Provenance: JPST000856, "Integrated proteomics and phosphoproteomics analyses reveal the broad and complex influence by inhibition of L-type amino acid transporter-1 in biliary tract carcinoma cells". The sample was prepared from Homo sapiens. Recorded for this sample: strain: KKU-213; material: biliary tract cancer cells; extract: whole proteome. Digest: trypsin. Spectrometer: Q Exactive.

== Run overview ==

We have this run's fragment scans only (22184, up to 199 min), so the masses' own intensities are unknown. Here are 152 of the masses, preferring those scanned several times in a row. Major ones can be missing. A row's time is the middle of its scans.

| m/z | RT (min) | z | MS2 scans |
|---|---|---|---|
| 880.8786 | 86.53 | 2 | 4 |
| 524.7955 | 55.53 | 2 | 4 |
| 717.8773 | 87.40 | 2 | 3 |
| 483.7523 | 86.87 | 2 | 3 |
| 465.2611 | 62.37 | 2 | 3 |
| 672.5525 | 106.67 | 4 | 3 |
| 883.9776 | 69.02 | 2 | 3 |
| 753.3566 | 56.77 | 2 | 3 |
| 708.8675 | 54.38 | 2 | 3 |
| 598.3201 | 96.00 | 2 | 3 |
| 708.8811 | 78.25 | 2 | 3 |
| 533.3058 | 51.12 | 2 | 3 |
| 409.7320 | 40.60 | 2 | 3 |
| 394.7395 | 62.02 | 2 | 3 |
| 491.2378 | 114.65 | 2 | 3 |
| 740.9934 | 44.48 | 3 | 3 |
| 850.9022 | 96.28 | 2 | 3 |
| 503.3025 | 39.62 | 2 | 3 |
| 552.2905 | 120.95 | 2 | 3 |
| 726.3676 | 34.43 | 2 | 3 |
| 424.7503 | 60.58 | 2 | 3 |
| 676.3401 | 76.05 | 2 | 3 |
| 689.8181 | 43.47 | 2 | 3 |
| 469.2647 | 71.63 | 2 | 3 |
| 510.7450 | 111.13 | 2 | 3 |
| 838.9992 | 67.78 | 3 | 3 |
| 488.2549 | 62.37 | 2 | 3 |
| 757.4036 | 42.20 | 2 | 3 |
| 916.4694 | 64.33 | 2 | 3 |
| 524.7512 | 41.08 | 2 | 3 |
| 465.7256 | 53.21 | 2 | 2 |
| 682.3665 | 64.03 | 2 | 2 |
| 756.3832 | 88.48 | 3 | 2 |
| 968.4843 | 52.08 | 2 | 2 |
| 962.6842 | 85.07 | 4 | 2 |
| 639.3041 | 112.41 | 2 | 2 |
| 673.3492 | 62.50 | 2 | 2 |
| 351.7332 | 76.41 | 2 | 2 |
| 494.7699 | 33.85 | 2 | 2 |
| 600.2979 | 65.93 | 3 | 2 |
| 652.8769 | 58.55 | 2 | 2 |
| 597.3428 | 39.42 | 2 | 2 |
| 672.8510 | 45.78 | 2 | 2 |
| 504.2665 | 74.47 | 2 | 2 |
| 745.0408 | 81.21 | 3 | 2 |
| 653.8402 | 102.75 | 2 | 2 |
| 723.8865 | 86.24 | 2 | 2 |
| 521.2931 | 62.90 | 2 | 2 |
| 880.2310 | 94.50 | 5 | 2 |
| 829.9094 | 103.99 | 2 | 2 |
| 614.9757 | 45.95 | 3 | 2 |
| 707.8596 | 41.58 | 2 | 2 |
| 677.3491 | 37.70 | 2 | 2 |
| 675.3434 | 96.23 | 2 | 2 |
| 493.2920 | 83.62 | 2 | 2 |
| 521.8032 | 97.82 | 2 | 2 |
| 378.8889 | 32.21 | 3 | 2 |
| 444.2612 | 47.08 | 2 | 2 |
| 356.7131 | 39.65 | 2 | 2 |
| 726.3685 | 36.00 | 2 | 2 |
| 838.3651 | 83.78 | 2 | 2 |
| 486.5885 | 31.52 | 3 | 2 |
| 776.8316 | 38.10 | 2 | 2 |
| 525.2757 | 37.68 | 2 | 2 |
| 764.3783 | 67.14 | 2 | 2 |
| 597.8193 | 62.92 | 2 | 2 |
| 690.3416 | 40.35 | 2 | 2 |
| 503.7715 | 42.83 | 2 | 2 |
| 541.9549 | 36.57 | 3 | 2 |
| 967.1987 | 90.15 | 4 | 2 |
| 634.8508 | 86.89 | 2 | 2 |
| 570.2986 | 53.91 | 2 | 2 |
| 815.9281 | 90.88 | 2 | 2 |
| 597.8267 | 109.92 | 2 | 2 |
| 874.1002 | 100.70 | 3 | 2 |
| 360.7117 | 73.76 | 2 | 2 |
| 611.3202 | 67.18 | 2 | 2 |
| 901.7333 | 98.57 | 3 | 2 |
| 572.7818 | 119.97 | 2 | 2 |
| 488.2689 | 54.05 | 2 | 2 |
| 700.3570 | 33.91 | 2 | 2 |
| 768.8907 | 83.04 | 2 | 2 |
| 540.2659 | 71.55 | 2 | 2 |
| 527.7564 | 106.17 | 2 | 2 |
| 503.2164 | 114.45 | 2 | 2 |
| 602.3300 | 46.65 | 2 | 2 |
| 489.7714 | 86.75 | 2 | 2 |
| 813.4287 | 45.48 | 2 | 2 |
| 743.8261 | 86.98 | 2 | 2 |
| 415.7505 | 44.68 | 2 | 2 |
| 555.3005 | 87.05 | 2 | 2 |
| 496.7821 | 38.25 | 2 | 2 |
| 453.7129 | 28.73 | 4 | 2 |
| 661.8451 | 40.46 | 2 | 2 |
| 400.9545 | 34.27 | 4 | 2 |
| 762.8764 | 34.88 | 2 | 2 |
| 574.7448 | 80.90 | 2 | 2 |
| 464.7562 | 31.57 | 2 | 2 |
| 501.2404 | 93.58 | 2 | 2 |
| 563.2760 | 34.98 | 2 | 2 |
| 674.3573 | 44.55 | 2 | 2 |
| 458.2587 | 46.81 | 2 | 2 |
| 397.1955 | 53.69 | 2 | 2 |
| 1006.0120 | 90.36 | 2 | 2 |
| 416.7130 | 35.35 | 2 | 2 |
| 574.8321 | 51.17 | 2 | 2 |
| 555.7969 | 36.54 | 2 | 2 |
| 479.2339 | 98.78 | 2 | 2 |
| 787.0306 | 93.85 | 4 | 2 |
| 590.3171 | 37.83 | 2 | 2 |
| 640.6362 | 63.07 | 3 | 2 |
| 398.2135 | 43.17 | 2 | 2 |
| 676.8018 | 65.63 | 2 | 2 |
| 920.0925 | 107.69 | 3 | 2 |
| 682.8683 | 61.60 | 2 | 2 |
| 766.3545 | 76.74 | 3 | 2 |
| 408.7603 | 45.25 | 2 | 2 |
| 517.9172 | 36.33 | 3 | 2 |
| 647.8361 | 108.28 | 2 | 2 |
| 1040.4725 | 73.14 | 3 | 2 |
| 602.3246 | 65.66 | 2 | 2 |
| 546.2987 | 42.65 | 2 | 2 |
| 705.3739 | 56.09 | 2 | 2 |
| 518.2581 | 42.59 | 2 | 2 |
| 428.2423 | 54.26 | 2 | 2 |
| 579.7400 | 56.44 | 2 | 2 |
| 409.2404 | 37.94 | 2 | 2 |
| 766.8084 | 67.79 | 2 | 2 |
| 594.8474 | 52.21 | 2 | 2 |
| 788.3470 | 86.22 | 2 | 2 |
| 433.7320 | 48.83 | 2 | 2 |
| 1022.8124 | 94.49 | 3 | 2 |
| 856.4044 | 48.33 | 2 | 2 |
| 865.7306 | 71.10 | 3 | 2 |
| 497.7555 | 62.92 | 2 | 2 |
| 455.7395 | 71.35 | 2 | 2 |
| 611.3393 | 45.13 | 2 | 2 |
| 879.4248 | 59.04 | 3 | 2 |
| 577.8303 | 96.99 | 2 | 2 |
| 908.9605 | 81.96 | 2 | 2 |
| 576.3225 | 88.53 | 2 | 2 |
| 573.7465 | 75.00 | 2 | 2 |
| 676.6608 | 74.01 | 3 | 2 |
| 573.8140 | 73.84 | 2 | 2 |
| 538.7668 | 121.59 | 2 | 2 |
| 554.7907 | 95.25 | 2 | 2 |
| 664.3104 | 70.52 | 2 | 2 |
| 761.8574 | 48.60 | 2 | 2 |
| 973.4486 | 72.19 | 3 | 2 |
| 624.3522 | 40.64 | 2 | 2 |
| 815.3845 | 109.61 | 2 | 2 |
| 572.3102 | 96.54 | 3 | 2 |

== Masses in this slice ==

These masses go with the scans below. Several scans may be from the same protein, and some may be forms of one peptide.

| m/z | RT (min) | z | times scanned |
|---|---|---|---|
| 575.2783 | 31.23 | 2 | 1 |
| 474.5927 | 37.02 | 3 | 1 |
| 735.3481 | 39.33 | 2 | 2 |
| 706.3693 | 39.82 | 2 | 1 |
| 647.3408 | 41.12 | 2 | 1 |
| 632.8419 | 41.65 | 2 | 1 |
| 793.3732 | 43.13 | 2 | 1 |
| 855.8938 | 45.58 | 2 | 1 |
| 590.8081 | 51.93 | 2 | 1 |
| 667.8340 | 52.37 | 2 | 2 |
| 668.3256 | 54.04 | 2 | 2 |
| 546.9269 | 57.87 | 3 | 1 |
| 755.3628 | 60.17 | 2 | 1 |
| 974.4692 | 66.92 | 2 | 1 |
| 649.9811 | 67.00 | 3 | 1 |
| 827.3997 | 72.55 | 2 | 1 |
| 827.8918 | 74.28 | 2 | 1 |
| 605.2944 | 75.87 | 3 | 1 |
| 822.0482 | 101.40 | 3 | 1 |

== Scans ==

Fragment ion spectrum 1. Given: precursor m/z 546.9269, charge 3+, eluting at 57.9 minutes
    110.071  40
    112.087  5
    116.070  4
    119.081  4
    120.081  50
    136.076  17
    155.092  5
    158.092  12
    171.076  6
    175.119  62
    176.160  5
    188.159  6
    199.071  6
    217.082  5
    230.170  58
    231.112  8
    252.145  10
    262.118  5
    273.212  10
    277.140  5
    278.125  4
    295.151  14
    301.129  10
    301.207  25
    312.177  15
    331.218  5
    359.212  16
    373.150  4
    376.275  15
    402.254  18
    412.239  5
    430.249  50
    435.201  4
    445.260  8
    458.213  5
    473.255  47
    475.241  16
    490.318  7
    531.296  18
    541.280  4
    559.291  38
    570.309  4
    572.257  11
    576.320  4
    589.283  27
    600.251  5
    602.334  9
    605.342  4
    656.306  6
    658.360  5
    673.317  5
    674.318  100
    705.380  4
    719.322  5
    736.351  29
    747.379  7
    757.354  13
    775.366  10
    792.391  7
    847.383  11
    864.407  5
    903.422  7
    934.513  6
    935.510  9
Peptide candidates:
1. (+229.16)-AEEDTQFNYHR: 0.99
Peak labels:
| m/z | ion |
|---|---|
| 674.318 | b4 |
| 175.119 | y1 |
| 230.170 | whole tag |
| 120.081 | imm F |
| 430.249 | b2 |
| 110.071 | imm H |
| 559.291 | b3 |
| 736.351 | y5 |
| 589.283 | y4 |
| 301.207 | b1 |
| 402.254 | a2 |
| 531.296 | a3 |
| 136.076 | imm Y |
| 475.241 | y3 |
| 312.177 | y2 |
| 757.354 | b5-H2O |
| 158.092 | y1-NH3 |
| 572.257 | y4-NH3 |
| 847.383 | y6-NH3 |
| 273.212 | a1 |
| 775.366 | b5 |
| 301.129 | int YH |
| 903.422 | b6 |
| 656.306 | b4-H2O |
| 199.071 | int DT-H2O |
| 719.322 | y5-NH3 |
| 112.087 | imm R-NH3 |
| 412.239 | b2-H2O |
| 864.407 | y6 |
| 262.118 | int FN |
| 458.213 | y3-NH3 |
| 217.082 | int DT |
| 541.280 | b3-H2O |

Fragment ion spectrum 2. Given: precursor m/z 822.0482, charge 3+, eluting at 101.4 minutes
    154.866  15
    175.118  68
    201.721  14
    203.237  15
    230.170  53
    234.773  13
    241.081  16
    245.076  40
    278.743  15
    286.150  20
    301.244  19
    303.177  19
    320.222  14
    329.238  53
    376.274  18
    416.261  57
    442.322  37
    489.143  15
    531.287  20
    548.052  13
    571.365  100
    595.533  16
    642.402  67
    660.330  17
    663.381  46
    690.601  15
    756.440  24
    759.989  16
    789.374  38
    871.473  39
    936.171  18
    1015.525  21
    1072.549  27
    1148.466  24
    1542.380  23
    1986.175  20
Peptide candidates:
1. (+229.16)-VLEANDGSGMLDEDEEDLQR: 0.99
Peak labels:
| m/z | ion |
|---|---|
| 571.365 | b3 |
| 175.118 | y1 |
| 642.402 | b4 |
| 416.261 | y3 |
| 230.170 | whole tag |
| 329.238 | b1 |
| 245.076 | int DE |
| 871.473 | b6 |
| 789.374 | y6 |
| 442.322 | b2 |
| 1072.549 | b9 |
| 1148.466 | y9 |
| 756.440 | b5 |
| 1015.525 | b8 |
| 531.287 | y4 |
| 286.150 | y2-NH3 |
| 301.244 | a1 |
| 303.177 | y2 |
| 660.330 | y5 |
| 489.143 | int DEDE |

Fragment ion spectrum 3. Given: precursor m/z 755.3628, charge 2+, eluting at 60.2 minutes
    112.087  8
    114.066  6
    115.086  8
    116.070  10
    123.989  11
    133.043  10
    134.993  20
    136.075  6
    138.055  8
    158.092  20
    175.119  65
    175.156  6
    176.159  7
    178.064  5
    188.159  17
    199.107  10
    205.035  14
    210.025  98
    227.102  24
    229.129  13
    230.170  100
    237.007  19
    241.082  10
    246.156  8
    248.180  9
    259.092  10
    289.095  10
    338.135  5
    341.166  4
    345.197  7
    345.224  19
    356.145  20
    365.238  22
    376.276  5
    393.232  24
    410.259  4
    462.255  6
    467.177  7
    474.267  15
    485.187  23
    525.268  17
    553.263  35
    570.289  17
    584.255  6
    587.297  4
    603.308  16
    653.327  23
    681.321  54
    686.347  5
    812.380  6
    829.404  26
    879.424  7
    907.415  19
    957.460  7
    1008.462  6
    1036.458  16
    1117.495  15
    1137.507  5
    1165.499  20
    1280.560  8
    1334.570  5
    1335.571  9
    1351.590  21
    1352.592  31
Peptide candidates:
1. (+229.16)-YC(+57.02)QPEEEVAR: 0.99
Peak labels:
| m/z | ion |
|---|---|
| 230.170 | whole tag |
| 175.119 | y1 |
| 681.321 | b3 |
| 553.263 | b2 |
| 829.404 | y7 |
| 393.232 | b1 |
| 227.102 | int PE |
| 653.327 | a3 |
| 485.187 | int PEEE |
| 365.238 | a1 |
| 356.145 | int PEE |
| 1165.499 | b7 |
| 158.092 | y1-NH3 |
| 345.224 | y3 |
| 907.415 | b5 |
| 525.268 | a2 |
| 603.308 | y5 |
| 1036.458 | b6 |
| 1117.495 | y9 |
| 474.267 | y4 |
| 229.129 | y2-NH3 |
| 133.043 | imm C(cam) |
| 259.092 | int EE |
| 289.095 | int C(+57.02)Q |
| 241.082 | int EE-H2O |
| 199.107 | int PE-CO |
| 112.087 | imm R-NH3 |
| 246.156 | y2 |
| 879.424 | a5 |
| 957.460 | y8 |
| 1008.462 | a6 |
| 812.380 | y7-NH3 |
| 584.255 | int PEEEV |
| 136.075 | imm Y |
| 338.135 | int PEE-H2O |
| 1137.507 | a7 |

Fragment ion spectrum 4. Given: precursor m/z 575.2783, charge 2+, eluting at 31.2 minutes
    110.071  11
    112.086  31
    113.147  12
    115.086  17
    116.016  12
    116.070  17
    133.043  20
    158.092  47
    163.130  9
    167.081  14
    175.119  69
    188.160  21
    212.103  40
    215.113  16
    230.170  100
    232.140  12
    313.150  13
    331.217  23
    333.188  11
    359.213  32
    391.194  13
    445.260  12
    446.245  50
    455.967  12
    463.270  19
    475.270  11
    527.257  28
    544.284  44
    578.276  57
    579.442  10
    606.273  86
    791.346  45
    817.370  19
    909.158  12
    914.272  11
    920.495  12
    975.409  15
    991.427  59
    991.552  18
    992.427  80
Peptide candidates:
1. (+229.16)-ESC(+57.02)PNTGR: 0.99
Peak labels:
| m/z | ion |
|---|---|
| 230.170 | whole tag |
| 606.273 | b3 |
| 175.119 | y1 |
| 578.276 | a3 |
| 446.245 | b2 |
| 158.092 | y1-NH3 |
| 791.346 | y7 |
| 544.284 | y5 |
| 212.103 | int PN |
| 359.213 | b1 |
| 112.086 | imm R-NH3 |
| 527.257 | y5-NH3 |
| 331.217 | a1 |
| 133.043 | imm C(cam) |
| 817.370 | b5 |
| 215.113 | y2-NH3 |
| 313.150 | int PNT |
| 232.140 | y2 |
| 333.188 | y3 |

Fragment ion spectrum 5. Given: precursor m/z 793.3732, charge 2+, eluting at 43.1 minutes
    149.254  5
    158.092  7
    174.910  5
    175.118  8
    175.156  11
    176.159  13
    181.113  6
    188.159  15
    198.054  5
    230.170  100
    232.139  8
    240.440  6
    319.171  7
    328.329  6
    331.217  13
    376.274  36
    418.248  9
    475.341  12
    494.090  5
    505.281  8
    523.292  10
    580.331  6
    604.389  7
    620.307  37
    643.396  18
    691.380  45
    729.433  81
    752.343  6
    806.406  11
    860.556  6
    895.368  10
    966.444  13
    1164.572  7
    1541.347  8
Peptide candidates:
1. (+229.16)-TSSN(+0.98)C(+57.02)N(+0.98)GEEK(+229.16): 0.99
Peak labels:
| m/z | ion |
|---|---|
| 230.170 | whole tag |
| 691.380 | y4 |
| 620.307 | b4 |
| 376.274 | y1 |
| 966.444 | y6 |
| 331.217 | b1 |
| 806.406 | y5 |
| 895.368 | b6 |
| 418.248 | b2 |
| 505.281 | b3 |

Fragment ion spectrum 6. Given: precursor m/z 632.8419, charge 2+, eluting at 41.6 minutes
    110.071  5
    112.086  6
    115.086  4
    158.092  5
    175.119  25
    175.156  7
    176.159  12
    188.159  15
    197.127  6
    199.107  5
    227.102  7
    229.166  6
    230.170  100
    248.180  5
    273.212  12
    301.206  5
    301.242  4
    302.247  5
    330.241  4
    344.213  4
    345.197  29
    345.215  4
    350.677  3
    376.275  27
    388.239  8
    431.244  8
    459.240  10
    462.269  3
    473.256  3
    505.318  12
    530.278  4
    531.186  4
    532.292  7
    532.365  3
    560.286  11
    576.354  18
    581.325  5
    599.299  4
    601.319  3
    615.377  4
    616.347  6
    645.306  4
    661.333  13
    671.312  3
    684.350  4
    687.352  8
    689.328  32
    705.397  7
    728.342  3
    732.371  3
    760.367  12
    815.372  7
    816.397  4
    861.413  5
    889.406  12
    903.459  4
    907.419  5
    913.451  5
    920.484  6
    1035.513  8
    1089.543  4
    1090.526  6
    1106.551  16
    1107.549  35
Peptide candidates:
1. (+229.16)-DNTEAEK(+229.16): 0.99
Peak labels:
| m/z | ion |
|---|---|
| 230.170 | whole tag |
| 689.328 | b4 |
| 345.197 | b1 |
| 376.275 | y1 |
| 576.354 | y3 |
| 661.333 | a4 |
| 760.367 | b5 |
| 505.318 | y2 |
| 889.406 | b6 |
| 560.286 | b3 |
| 459.240 | b2 |
| 431.244 | a2 |
| 705.397 | y4 |
| 532.292 | a3 |
| 920.484 | y6 |
| 861.413 | a6 |
| 903.459 | y6-NH3 |
| 732.371 | a5 |
| 671.312 | b4-H2O |

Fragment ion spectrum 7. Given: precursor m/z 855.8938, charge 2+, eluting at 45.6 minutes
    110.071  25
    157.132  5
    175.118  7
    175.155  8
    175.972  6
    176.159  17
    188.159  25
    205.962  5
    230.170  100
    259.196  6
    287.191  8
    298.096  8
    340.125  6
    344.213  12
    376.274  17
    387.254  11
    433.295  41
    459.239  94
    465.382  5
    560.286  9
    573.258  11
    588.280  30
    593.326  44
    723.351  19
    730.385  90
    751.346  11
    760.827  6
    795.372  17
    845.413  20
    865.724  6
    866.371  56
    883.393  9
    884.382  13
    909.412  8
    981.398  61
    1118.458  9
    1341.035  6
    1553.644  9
Peptide candidates:
1. (+229.16)-GGDEYDN(+0.98)HC(+57.02)GK(+229.16): 0.99
Peak labels:
| m/z | ion |
|---|---|
| 230.170 | whole tag |
| 459.239 | b3 |
| 730.385 | y4 |
| 981.398 | b7 |
| 866.371 | b6 |
| 593.326 | y3 |
| 433.295 | y2 |
| 588.280 | b4 |
| 110.071 | imm H |
| 845.413 | y5 |
| 723.351 | a5 |
| 376.274 | y1 |
| 344.213 | b2 |
| 751.346 | b5 |
| 560.286 | a4 |
| 1118.458 | b8 |
| 298.096 | int HC(+57.02) |
| 287.191 | b1 |
| 259.196 | a1 |

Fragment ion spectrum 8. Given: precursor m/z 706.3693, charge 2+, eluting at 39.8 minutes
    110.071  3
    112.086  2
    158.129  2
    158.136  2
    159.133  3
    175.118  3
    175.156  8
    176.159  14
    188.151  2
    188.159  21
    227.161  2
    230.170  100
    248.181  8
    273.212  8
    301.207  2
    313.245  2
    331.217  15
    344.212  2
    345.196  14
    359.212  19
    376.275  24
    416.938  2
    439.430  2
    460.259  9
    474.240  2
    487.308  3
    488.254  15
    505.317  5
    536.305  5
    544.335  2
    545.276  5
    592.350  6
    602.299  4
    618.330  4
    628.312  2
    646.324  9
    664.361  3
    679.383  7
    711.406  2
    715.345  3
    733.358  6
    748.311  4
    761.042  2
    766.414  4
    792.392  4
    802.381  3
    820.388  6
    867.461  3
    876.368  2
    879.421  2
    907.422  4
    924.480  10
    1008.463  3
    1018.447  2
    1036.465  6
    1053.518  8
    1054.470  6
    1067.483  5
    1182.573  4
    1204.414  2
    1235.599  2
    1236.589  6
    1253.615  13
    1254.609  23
Peptide candidates:
1. (+229.16)-EEGTSSSEK(+229.16): 0.99
Peak labels:
| m/z | ion |
|---|---|
| 230.170 | whole tag |
| 376.275 | y1 |
| 359.212 | b1 |
| 488.254 | b2 |
| 331.217 | a1 |
| 924.480 | y7 |
| 646.324 | b4 |
| 460.259 | a2 |
| 1053.518 | y8 |
| 679.383 | y4 |
| 820.388 | b6 |
| 1036.465 | b8 |
| 592.350 | y3 |
| 733.358 | b5 |
| 505.317 | y2 |
| 545.276 | b3 |
| 766.414 | y5 |
| 618.330 | a4 |
| 792.392 | a6 |
| 907.422 | b7 |
| 1008.463 | a8 |
| 867.461 | y6 |
| 715.345 | b5-H2O |
| 802.381 | b6-H2O |
| 487.308 | y2-H2O |
| 1018.447 | b8-H2O |
| 628.312 | b4-H2O |
| 879.421 | a7 |

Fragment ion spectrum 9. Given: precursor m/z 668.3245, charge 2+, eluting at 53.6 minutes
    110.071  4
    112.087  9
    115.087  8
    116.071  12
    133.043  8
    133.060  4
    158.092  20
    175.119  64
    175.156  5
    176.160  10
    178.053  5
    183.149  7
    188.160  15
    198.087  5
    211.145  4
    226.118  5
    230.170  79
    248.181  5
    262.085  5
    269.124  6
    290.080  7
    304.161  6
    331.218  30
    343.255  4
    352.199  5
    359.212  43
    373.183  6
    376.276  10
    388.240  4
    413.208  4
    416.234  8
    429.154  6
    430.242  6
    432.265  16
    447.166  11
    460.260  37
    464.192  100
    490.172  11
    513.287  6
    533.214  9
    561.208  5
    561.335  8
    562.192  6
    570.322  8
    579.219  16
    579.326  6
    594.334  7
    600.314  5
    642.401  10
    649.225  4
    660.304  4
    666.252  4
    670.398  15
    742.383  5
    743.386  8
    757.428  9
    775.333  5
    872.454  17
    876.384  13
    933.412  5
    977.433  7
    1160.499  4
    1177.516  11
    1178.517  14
Peptide candidates:
1. (+229.16)-ETPLSN(+0.98)C(+57.02)ER: 0.99
Peak labels:
| m/z | ion |
|---|---|
| 464.192 | y3 |
| 230.170 | whole tag |
| 175.119 | y1 |
| 359.212 | b1 |
| 460.260 | b2 |
| 331.218 | a1 |
| 158.092 | y1-NH3 |
| 872.454 | b6 |
| 432.265 | a2 |
| 579.219 | y4 |
| 670.398 | b4 |
| 876.384 | y7 |
| 447.166 | y3-NH3 |
| 642.401 | a4 |
| 112.087 | imm R-NH3 |
| 757.428 | b5 |
| 133.043 | imm C(cam) |
| 290.080 | int C(+57.02)E |
| 977.433 | y8 |
| 183.149 | int PL-CO |
| 304.161 | y2 |
| 562.192 | y4-NH3 |
| 561.208 | y4-H2O |
| 262.085 | int C(+57.02)E-CO |
| 211.145 | int PL |
| 649.225 | y5-NH3 |
| 666.252 | y5 |

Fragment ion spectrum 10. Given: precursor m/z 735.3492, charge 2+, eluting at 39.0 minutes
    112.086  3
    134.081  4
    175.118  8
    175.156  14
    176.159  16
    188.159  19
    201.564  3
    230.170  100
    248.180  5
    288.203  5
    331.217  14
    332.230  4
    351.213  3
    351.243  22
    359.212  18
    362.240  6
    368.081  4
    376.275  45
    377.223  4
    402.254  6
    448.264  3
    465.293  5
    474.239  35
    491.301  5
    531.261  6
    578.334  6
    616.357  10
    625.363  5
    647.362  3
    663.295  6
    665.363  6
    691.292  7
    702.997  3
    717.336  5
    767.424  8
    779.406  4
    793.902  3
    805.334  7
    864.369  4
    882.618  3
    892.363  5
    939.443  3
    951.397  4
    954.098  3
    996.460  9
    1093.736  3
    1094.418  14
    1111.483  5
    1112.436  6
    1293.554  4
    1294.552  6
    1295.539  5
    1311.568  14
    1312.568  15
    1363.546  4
Peptide candidates:
1. (+229.16)-EDGC(+57.02)NSSDK(+229.16): 0.99
Peak labels:
| m/z | ion |
|---|---|
| 230.170 | whole tag |
| 376.275 | y1 |
| 474.239 | b2 |
| 359.212 | b1 |
| 331.217 | a1 |
| 1094.418 | b8 |
| 996.460 | y7 |
| 691.292 | b4 |
| 805.334 | b5 |
| 531.261 | b3 |
| 578.334 | y3 |
| 663.295 | a4 |
| 665.363 | y4 |
| 1111.483 | y8 |
| 892.363 | b6 |
| 491.301 | y2 |
| 864.369 | a6 |
| 779.406 | y5 |
| 939.443 | y6 |
| 647.362 | y4-H2O |

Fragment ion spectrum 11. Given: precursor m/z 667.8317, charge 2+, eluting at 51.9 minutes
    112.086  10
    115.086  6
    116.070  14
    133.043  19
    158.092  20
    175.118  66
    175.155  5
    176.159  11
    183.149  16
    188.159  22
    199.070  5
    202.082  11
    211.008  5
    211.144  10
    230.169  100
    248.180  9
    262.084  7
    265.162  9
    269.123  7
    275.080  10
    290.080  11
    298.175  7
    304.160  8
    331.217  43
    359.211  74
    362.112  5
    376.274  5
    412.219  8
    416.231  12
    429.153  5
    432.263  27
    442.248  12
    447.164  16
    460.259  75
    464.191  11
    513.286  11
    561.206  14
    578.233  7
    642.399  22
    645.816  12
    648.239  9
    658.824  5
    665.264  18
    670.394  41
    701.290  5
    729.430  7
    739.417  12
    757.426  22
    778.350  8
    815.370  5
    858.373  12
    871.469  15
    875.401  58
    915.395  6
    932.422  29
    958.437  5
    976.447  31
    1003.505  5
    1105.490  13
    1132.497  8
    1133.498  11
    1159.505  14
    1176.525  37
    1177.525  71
Relative to scan 9, the neutral mass is about 0.99 Da lighter. Shared peaks include that scan's b1, b2, b4, b5, y1, y2 and y3. Moved by the same mass: scan 9's b6 to 871.469, y4 to 578.233, y5 to 665.264, y7 to 875.401, y8 to 976.447.
Peptide candidates:
1. (+229.16)-ETPLSNC(+57.02)ER: 0.99
Peak labels:
| m/z | ion |
|---|---|
| 230.169 | whole tag |
| 460.259 | b2 |
| 359.211 | b1 |
| 175.118 | y1 |
| 875.401 | y7 |
| 331.217 | a1 |
| 670.394 | b4 |
| 976.447 | y8 |
| 432.263 | a2 |
| 642.399 | a4 |
| 757.426 | b5 |
| 158.092 | y1-NH3 |
| 133.043 | imm C(cam) |
| 665.264 | y5 |
| 183.149 | int PL-CO |
| 447.164 | y3-NH3 |
| 871.469 | b6 |
| 561.206 | y4-NH3 |
| 858.373 | y7-NH3 |
| 739.417 | b5-H2O |
| 442.248 | b2-H2O |
| 464.191 | y3 |
| 290.080 | int C(+57.02)E |
| 202.082 | int SN |
| 211.144 | int PL |
| 112.086 | imm R-NH3 |
| 275.080 | int NC(+57.02) |
| 648.239 | y5-NH3 |
| 304.160 | y2 |
| 412.219 | int PLSN |
| 778.350 | y6 |
| 729.430 | a5 |
| 578.233 | y4 |
| 262.084 | int C(+57.02)E-CO |
| 298.175 | int PLS |
| 658.824 | precursor-H2O²⁺ |
| 701.290 | int PLSNC(+57.02)E |
| 958.437 | y8-H2O |
| 362.112 | int SNC(+57.02) |

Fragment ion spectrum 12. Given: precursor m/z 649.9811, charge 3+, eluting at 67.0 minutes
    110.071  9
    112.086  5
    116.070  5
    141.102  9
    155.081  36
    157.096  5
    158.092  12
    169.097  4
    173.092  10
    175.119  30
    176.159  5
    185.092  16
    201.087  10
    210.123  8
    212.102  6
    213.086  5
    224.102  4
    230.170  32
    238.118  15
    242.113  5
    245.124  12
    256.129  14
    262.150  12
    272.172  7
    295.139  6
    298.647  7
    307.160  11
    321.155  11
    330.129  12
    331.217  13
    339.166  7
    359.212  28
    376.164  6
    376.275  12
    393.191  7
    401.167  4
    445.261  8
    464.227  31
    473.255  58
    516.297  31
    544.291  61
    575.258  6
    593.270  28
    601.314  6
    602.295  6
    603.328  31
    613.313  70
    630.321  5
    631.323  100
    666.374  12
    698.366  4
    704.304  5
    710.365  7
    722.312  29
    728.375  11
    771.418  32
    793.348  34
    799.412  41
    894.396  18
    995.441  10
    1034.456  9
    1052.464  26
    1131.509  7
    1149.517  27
Peptide candidates:
1. (+229.16)-ENASPAPGTTAEEAMSR: 0.99
Peak labels:
| m/z | ion |
|---|---|
| 631.323 | b4 |
| 613.313 | b4-H2O |
| 544.291 | b3 |
| 473.255 | b2 |
| 799.412 | b6 |
| 155.081 | int PG |
| 793.348 | y7 |
| 771.418 | a6 |
| 230.170 | whole tag |
| 464.227 | y4 |
| 603.328 | a4 |
| 516.297 | a3 |
| 175.119 | y1 |
| 722.312 | y6 |
| 593.270 | y5 |
| 359.212 | b1 |
| 1149.517 | y11 |
| 1052.464 | y10 |
| 894.396 | y8 |
| 185.092 | int SP |
| 238.118 | int ASP-H2O |
| 256.129 | int ASP |
| 331.217 | a1 |
| 158.092 | y1-NH3 |
| 245.124 | y2-NH3 |
| 262.150 | y2 |
| 330.129 | int AEE |
| 728.375 | b5 |
| 173.092 | int TA |
| 995.441 | y9 |
| 201.087 | int AE |
| 141.102 | int PA-CO |
| 1034.456 | y10-H2O |
| 445.261 | a2 |
| 710.365 | b5-H2O |
| 393.191 | y3 |
| 1131.509 | y11-H2O |
| 575.258 | y11²⁺ |
| 376.164 | y3-NH3 |
| 112.086 | imm R-NH3 |
| 157.096 | int SP-CO |
| 704.304 | y6-H2O |
| 224.102 | y4-NH3²⁺ |
| 401.167 | int AEEA |
| 169.097 | int PA |

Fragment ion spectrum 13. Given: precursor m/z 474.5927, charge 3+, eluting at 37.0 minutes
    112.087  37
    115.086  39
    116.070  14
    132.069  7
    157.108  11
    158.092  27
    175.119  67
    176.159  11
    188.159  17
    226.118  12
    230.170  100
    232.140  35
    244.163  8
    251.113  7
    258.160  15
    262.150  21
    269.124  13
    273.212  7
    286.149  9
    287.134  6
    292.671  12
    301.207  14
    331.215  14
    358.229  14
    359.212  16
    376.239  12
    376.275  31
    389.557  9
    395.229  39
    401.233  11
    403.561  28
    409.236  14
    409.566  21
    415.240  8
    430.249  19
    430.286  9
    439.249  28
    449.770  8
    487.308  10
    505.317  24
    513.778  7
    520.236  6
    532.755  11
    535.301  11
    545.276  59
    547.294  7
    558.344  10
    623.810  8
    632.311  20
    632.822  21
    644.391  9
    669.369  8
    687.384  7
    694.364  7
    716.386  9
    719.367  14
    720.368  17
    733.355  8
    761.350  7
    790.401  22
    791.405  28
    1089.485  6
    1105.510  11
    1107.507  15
Peptide candidates:
1. (+229.16)-AEDSEREK(+229.16): 0.99
Peak labels:
| m/z | ion |
|---|---|
| 230.170 | whole tag |
| 545.276 | b3 |
| 112.087 | imm R-NH3 |
| 376.275 | y1 |
| 439.249 | y5²⁺ |
| 505.317 | y2 |
| 632.311 | b4 |
| 430.249 | b2 |
| 331.215 | y3²⁺ |
| 301.207 | b1 |
| 487.308 | y2-H2O |
| 644.391 | y3-NH3 |
| 733.355 | a5 |
| 761.350 | b5 |
| 273.212 | a1 |

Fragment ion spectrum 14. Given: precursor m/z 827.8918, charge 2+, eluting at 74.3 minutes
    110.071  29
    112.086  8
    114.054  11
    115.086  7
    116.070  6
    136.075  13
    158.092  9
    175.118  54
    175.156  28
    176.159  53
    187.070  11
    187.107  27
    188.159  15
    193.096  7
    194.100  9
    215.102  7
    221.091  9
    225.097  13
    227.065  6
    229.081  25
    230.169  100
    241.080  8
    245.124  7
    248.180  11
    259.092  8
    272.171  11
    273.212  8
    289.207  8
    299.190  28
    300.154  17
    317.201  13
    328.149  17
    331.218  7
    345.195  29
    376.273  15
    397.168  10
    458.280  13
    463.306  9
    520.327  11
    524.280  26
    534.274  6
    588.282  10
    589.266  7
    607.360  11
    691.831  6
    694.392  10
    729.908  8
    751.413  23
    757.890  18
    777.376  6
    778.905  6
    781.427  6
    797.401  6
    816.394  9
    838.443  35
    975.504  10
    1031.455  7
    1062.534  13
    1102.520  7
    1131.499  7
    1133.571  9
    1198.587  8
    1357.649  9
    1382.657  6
Peptide candidates:
1. (+229.16)-N(+0.98)EDLNAEDVYSR: 0.55
Peak labels:
| m/z | ion |
|---|---|
| 230.169 | whole tag |
| 175.118 | y1 |
| 345.195 | b1 |
| 524.280 | y4 |
| 136.075 | imm Y |
| 317.201 | a1 |
| 816.394 | b5 |
| 158.092 | y1-NH3 |
| 112.086 | imm R-NH3 |
| 589.266 | b3 |
| 1131.499 | b8 |
| 245.124 | y2-NH3 |

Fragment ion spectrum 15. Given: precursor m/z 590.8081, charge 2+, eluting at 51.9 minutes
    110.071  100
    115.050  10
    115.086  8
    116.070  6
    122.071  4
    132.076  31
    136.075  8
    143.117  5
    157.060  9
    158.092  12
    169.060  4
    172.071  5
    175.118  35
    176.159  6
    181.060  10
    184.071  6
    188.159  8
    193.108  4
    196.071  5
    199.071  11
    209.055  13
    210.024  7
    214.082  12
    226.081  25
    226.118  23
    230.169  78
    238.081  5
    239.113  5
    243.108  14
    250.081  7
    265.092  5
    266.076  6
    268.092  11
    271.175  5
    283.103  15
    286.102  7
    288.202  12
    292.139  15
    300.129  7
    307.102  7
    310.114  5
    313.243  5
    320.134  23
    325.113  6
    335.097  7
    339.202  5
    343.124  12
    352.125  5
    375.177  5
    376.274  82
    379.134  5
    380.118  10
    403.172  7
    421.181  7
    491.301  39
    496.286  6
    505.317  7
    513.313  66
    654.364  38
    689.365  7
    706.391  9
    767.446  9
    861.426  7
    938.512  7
Peptide candidates:
1. NQGNLYDK(+229.16): 0.90
Peak labels:
| m/z | ion |
|---|---|
| 376.274 | y1 |
| 230.169 | whole tag |
| 491.301 | y2 |
| 654.364 | y3 |
| 226.081 | b2-NH3 |
| 283.103 | b3-NH3 |
| 243.108 | b2 |
| 767.446 | y4 |
| 136.075 | imm Y |
| 938.512 | y6 |
| 300.129 | b3 |

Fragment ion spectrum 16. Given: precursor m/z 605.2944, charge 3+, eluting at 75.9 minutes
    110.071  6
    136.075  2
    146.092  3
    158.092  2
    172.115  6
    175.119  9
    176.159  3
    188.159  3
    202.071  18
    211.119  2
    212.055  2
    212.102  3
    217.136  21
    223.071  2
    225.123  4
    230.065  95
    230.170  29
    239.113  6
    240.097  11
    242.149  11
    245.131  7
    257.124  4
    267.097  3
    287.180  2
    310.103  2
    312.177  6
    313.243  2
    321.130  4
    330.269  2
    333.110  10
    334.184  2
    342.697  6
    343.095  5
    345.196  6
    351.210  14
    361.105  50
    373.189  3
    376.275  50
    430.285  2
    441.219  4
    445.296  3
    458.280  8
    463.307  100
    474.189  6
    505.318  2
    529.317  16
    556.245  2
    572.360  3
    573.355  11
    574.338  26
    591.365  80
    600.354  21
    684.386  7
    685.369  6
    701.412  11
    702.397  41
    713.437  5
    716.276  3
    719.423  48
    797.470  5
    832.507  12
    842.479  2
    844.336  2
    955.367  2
Peptide candidates:
1. (+229.16)-DLAALEQQC(+57.02)DEHR: 0.90
Peak labels:
| m/z | ion |
|---|---|
| 230.170 | whole tag |
| 600.354 | b4 |
| 529.317 | b3 |
| 175.119 | y1 |
| 458.280 | b2 |
| 110.071 | imm H |
| 345.196 | b1 |
| 312.177 | y2 |
| 713.437 | b5 |
| 441.219 | y3 |
| 572.360 | a4 |
| 716.276 | y5 |
| 844.336 | y6 |
| 556.245 | y4 |
| 430.285 | a2 |
| 955.367 | y7-NH3 |
| 158.092 | y1-NH3 |
| 842.479 | b6 |

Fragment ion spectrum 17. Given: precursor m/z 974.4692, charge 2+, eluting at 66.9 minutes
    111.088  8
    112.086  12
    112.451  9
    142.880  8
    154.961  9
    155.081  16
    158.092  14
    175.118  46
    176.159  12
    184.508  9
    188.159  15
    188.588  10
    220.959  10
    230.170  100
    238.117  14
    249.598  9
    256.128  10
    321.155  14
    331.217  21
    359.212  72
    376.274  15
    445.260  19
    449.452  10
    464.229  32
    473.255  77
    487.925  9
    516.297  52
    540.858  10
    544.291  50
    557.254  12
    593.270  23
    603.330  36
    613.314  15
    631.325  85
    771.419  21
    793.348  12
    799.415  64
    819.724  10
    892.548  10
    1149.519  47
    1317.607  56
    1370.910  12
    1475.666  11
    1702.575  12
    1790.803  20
The same neutral mass as scan 12, in a different charge state and at about the same time. Shared peaks include scan 12's b3, b4, b6, y1, y4, y5, y7 and y11.
Peptide candidates:
1. (+229.16)-ENASPAPGTTAEEAMSR: 0.99
Peak labels:
| m/z | ion |
|---|---|
| 230.170 | whole tag |
| 631.325 | b4 |
| 473.255 | b2 |
| 359.212 | b1 |
| 799.415 | b6 |
| 1317.607 | y13 |
| 516.297 | a3 |
| 544.291 | b3 |
| 1149.519 | y11 |
| 175.118 | y1 |
| 603.330 | a4 |
| 464.229 | y4 |
| 593.270 | y5 |
| 331.217 | a1 |
| 771.419 | a6 |
| 445.260 | a2 |
| 155.081 | int PG |
| 613.314 | b4-H2O |
| 238.117 | int ASP-H2O |
| 158.092 | y1-NH3 |
| 557.254 | int PGTTAE |
| 112.086 | imm R-NH3 |
| 793.348 | y7 |
| 1475.666 | y15 |
| 256.128 | int ASP |

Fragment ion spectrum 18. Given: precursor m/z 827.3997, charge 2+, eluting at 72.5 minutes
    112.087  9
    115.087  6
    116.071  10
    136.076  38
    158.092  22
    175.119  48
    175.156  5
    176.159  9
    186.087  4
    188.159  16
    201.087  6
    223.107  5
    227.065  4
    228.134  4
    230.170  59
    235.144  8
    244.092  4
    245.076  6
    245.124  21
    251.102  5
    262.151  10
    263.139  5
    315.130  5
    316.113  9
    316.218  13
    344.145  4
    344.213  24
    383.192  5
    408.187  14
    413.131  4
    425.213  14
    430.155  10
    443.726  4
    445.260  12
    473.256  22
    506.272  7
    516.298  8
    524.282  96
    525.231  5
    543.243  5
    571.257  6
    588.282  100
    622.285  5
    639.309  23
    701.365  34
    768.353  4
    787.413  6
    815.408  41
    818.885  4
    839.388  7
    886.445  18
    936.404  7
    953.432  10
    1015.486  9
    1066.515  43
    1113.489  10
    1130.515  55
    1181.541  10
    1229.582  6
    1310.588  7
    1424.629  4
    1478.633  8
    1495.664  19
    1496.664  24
Peptide candidates:
1. (+229.16)-NEDLNAEDVYSR: 0.99
Peak labels:
| m/z | ion |
|---|---|
| 588.282 | b3 |
| 524.282 | y4 |
| 230.170 | whole tag |
| 1130.515 | b8 |
| 175.119 | y1 |
| 1066.515 | y9 |
| 815.408 | b5 |
| 136.076 | imm Y |
| 701.365 | b4 |
| 344.213 | b1 |
| 639.309 | y5 |
| 473.256 | b2 |
| 158.092 | y1-NH3 |
| 245.124 | y2-NH3 |
| 886.445 | b6 |
| 425.213 | y3 |
| 408.187 | y3-NH3 |
| 316.218 | a1 |
| 445.260 | a2 |
| 953.432 | y8 |
| 1113.489 | b8-NH3 |
| 430.155 | int NAED |
| 1181.541 | y10 |
| 262.151 | y2 |
| 1015.486 | b7 |
| 112.087 | imm R-NH3 |
| 316.113 | int AED |
| 235.144 | int VY-CO |
| 506.272 | y4-H2O |
| 1310.588 | y11 |
| 839.388 | y7 |
| 936.404 | y8-NH3 |
| 245.076 | int ED |
| 201.087 | int AE |
| 571.257 | b3-NH3 |
| 787.413 | a5 |
| 1229.582 | b9 |
| 315.130 | int NAE |
| 223.107 | int YS-CO |
| 263.139 | int VY |
| 251.102 | int YS |
| 622.285 | y5-NH3 |
| 227.065 | int ED-H2O |
| 818.885 | precursor-NH3²⁺ |
| 186.087 | int NA |
| 228.134 | int LN |
| 768.353 | y6 |
| 344.145 | int EDV |

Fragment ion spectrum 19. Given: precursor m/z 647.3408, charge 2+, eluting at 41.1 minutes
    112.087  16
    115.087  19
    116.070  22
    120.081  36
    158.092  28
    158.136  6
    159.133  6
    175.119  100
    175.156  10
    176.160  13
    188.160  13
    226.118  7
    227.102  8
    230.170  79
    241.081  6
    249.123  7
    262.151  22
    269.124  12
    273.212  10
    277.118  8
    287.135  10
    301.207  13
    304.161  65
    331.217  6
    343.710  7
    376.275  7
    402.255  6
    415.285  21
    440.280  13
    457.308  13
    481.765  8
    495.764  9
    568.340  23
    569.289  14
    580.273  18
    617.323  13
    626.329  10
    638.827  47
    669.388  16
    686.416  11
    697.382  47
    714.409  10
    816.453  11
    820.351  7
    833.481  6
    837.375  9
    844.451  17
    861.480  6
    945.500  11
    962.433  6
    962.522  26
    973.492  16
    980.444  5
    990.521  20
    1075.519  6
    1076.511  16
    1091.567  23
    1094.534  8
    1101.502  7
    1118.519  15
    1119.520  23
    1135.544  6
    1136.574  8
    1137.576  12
Peptide candidates:
1. (+229.16)-ARQEFEER: 0.99
Peak labels:
| m/z | ion |
|---|---|
| 175.119 | y1 |
| 230.170 | whole tag |
| 304.161 | y2 |
| 638.827 | precursor-NH3²⁺ |
| 697.382 | b4-NH3 |
| 120.081 | imm F |
| 158.092 | y1-NH3 |
| 962.522 | a6 |
| 568.340 | b3-NH3 |
| 990.521 | b6 |
| 580.273 | y4 |
| 844.451 | b5-NH3 |
| 973.492 | b6-NH3 |
| 112.087 | imm R-NH3 |
| 440.280 | b2-NH3 |
| 301.207 | b1 |
| 457.308 | b2 |
| 686.416 | a4 |
| 287.135 | y2-NH3 |
| 714.409 | b4 |
| 273.212 | a1 |
| 495.764 | b6²⁺ |
| 837.375 | y6 |
| 277.118 | int EF |
| 820.351 | y6-NH3 |
| 249.123 | int EF-CO |
| 833.481 | a5 |
| 861.480 | b5 |

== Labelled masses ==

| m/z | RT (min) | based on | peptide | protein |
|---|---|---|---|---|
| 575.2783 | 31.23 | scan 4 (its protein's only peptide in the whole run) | (+229.16)-ESC(+57.02)PNTGR | NSD2 (rests on one peptide) |
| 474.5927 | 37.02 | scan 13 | (+229.16)-AEDSEREK(+229.16) | CCDC51 |
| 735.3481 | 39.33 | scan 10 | (+229.16)-EDGC(+57.02)NSSDK(+229.16) | ATRX |
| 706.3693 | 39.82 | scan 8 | (+229.16)-EEGTSSSEK(+229.16) | ATRX |
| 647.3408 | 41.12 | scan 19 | (+229.16)-ARQEFEER | SMC1A |
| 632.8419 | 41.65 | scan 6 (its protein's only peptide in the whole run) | (+229.16)-DNTEAEK(+229.16) | SAP30BP (rests on one peptide) |
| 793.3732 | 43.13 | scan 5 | (+229.16)-TSSN(+0.98)C(+57.02)N(+0.98)GEEK(+229.16) | ATRX |
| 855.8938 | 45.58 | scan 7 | (+229.16)-GGDEYDN(+0.98)HC(+57.02)GK(+229.16) | M6PR |
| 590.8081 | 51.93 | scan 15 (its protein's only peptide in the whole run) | NQGNLYDK(+229.16) | STT3B (rests on one peptide) |
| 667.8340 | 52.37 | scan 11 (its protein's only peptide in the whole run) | (+229.16)-ETPLSNC(+57.02)ER | EXOSC9 (rests on one peptide) |
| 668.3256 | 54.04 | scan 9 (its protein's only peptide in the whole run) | (+229.16)-ETPLSN(+0.98)C(+57.02)ER | EXOSC9 (rests on one peptide) |
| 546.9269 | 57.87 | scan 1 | (+229.16)-AEEDTQFNYHR | SMC1A |
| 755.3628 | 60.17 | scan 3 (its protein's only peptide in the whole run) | (+229.16)-YC(+57.02)QPEEEVAR | DNAJC14 (rests on one peptide) |
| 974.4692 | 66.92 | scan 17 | (+229.16)-ENASPAPGTTAEEAMSR | BAG6 |
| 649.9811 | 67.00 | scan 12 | (+229.16)-ENASPAPGTTAEEAMSR | BAG6 |
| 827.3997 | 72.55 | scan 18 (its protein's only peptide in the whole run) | (+229.16)-NEDLNAEDVYSR | CYP51A1 (rests on one peptide) |
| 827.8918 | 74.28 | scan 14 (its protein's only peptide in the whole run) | (+229.16)-N(+0.98)EDLNAEDVYSR (uncertain) | CYP51A1, if the peptide is right (rests on one peptide) |
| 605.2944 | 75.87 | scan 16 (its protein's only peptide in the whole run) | (+229.16)-DLAALEQQC(+57.02)DEHR | GMEB2 (rests on one peptide) |
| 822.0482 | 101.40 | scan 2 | (+229.16)-VLEANDGSGMLDEDEEDLQR | ATXN3 |

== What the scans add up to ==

- Scans 1 and 19: 2 peptides of Structural maintenance of chromosomes protein 1A (SMC1A, Q14683). These scans cover residues 178-188 and 346-353 of its 1233 residues.
- Scans 5, 8 and 10: 3 peptides of Transcriptional regulator ATRX (ATRX, P46100). These scans cover residues 62-70, 320-329 and 1119-1127 of its 2492 residues.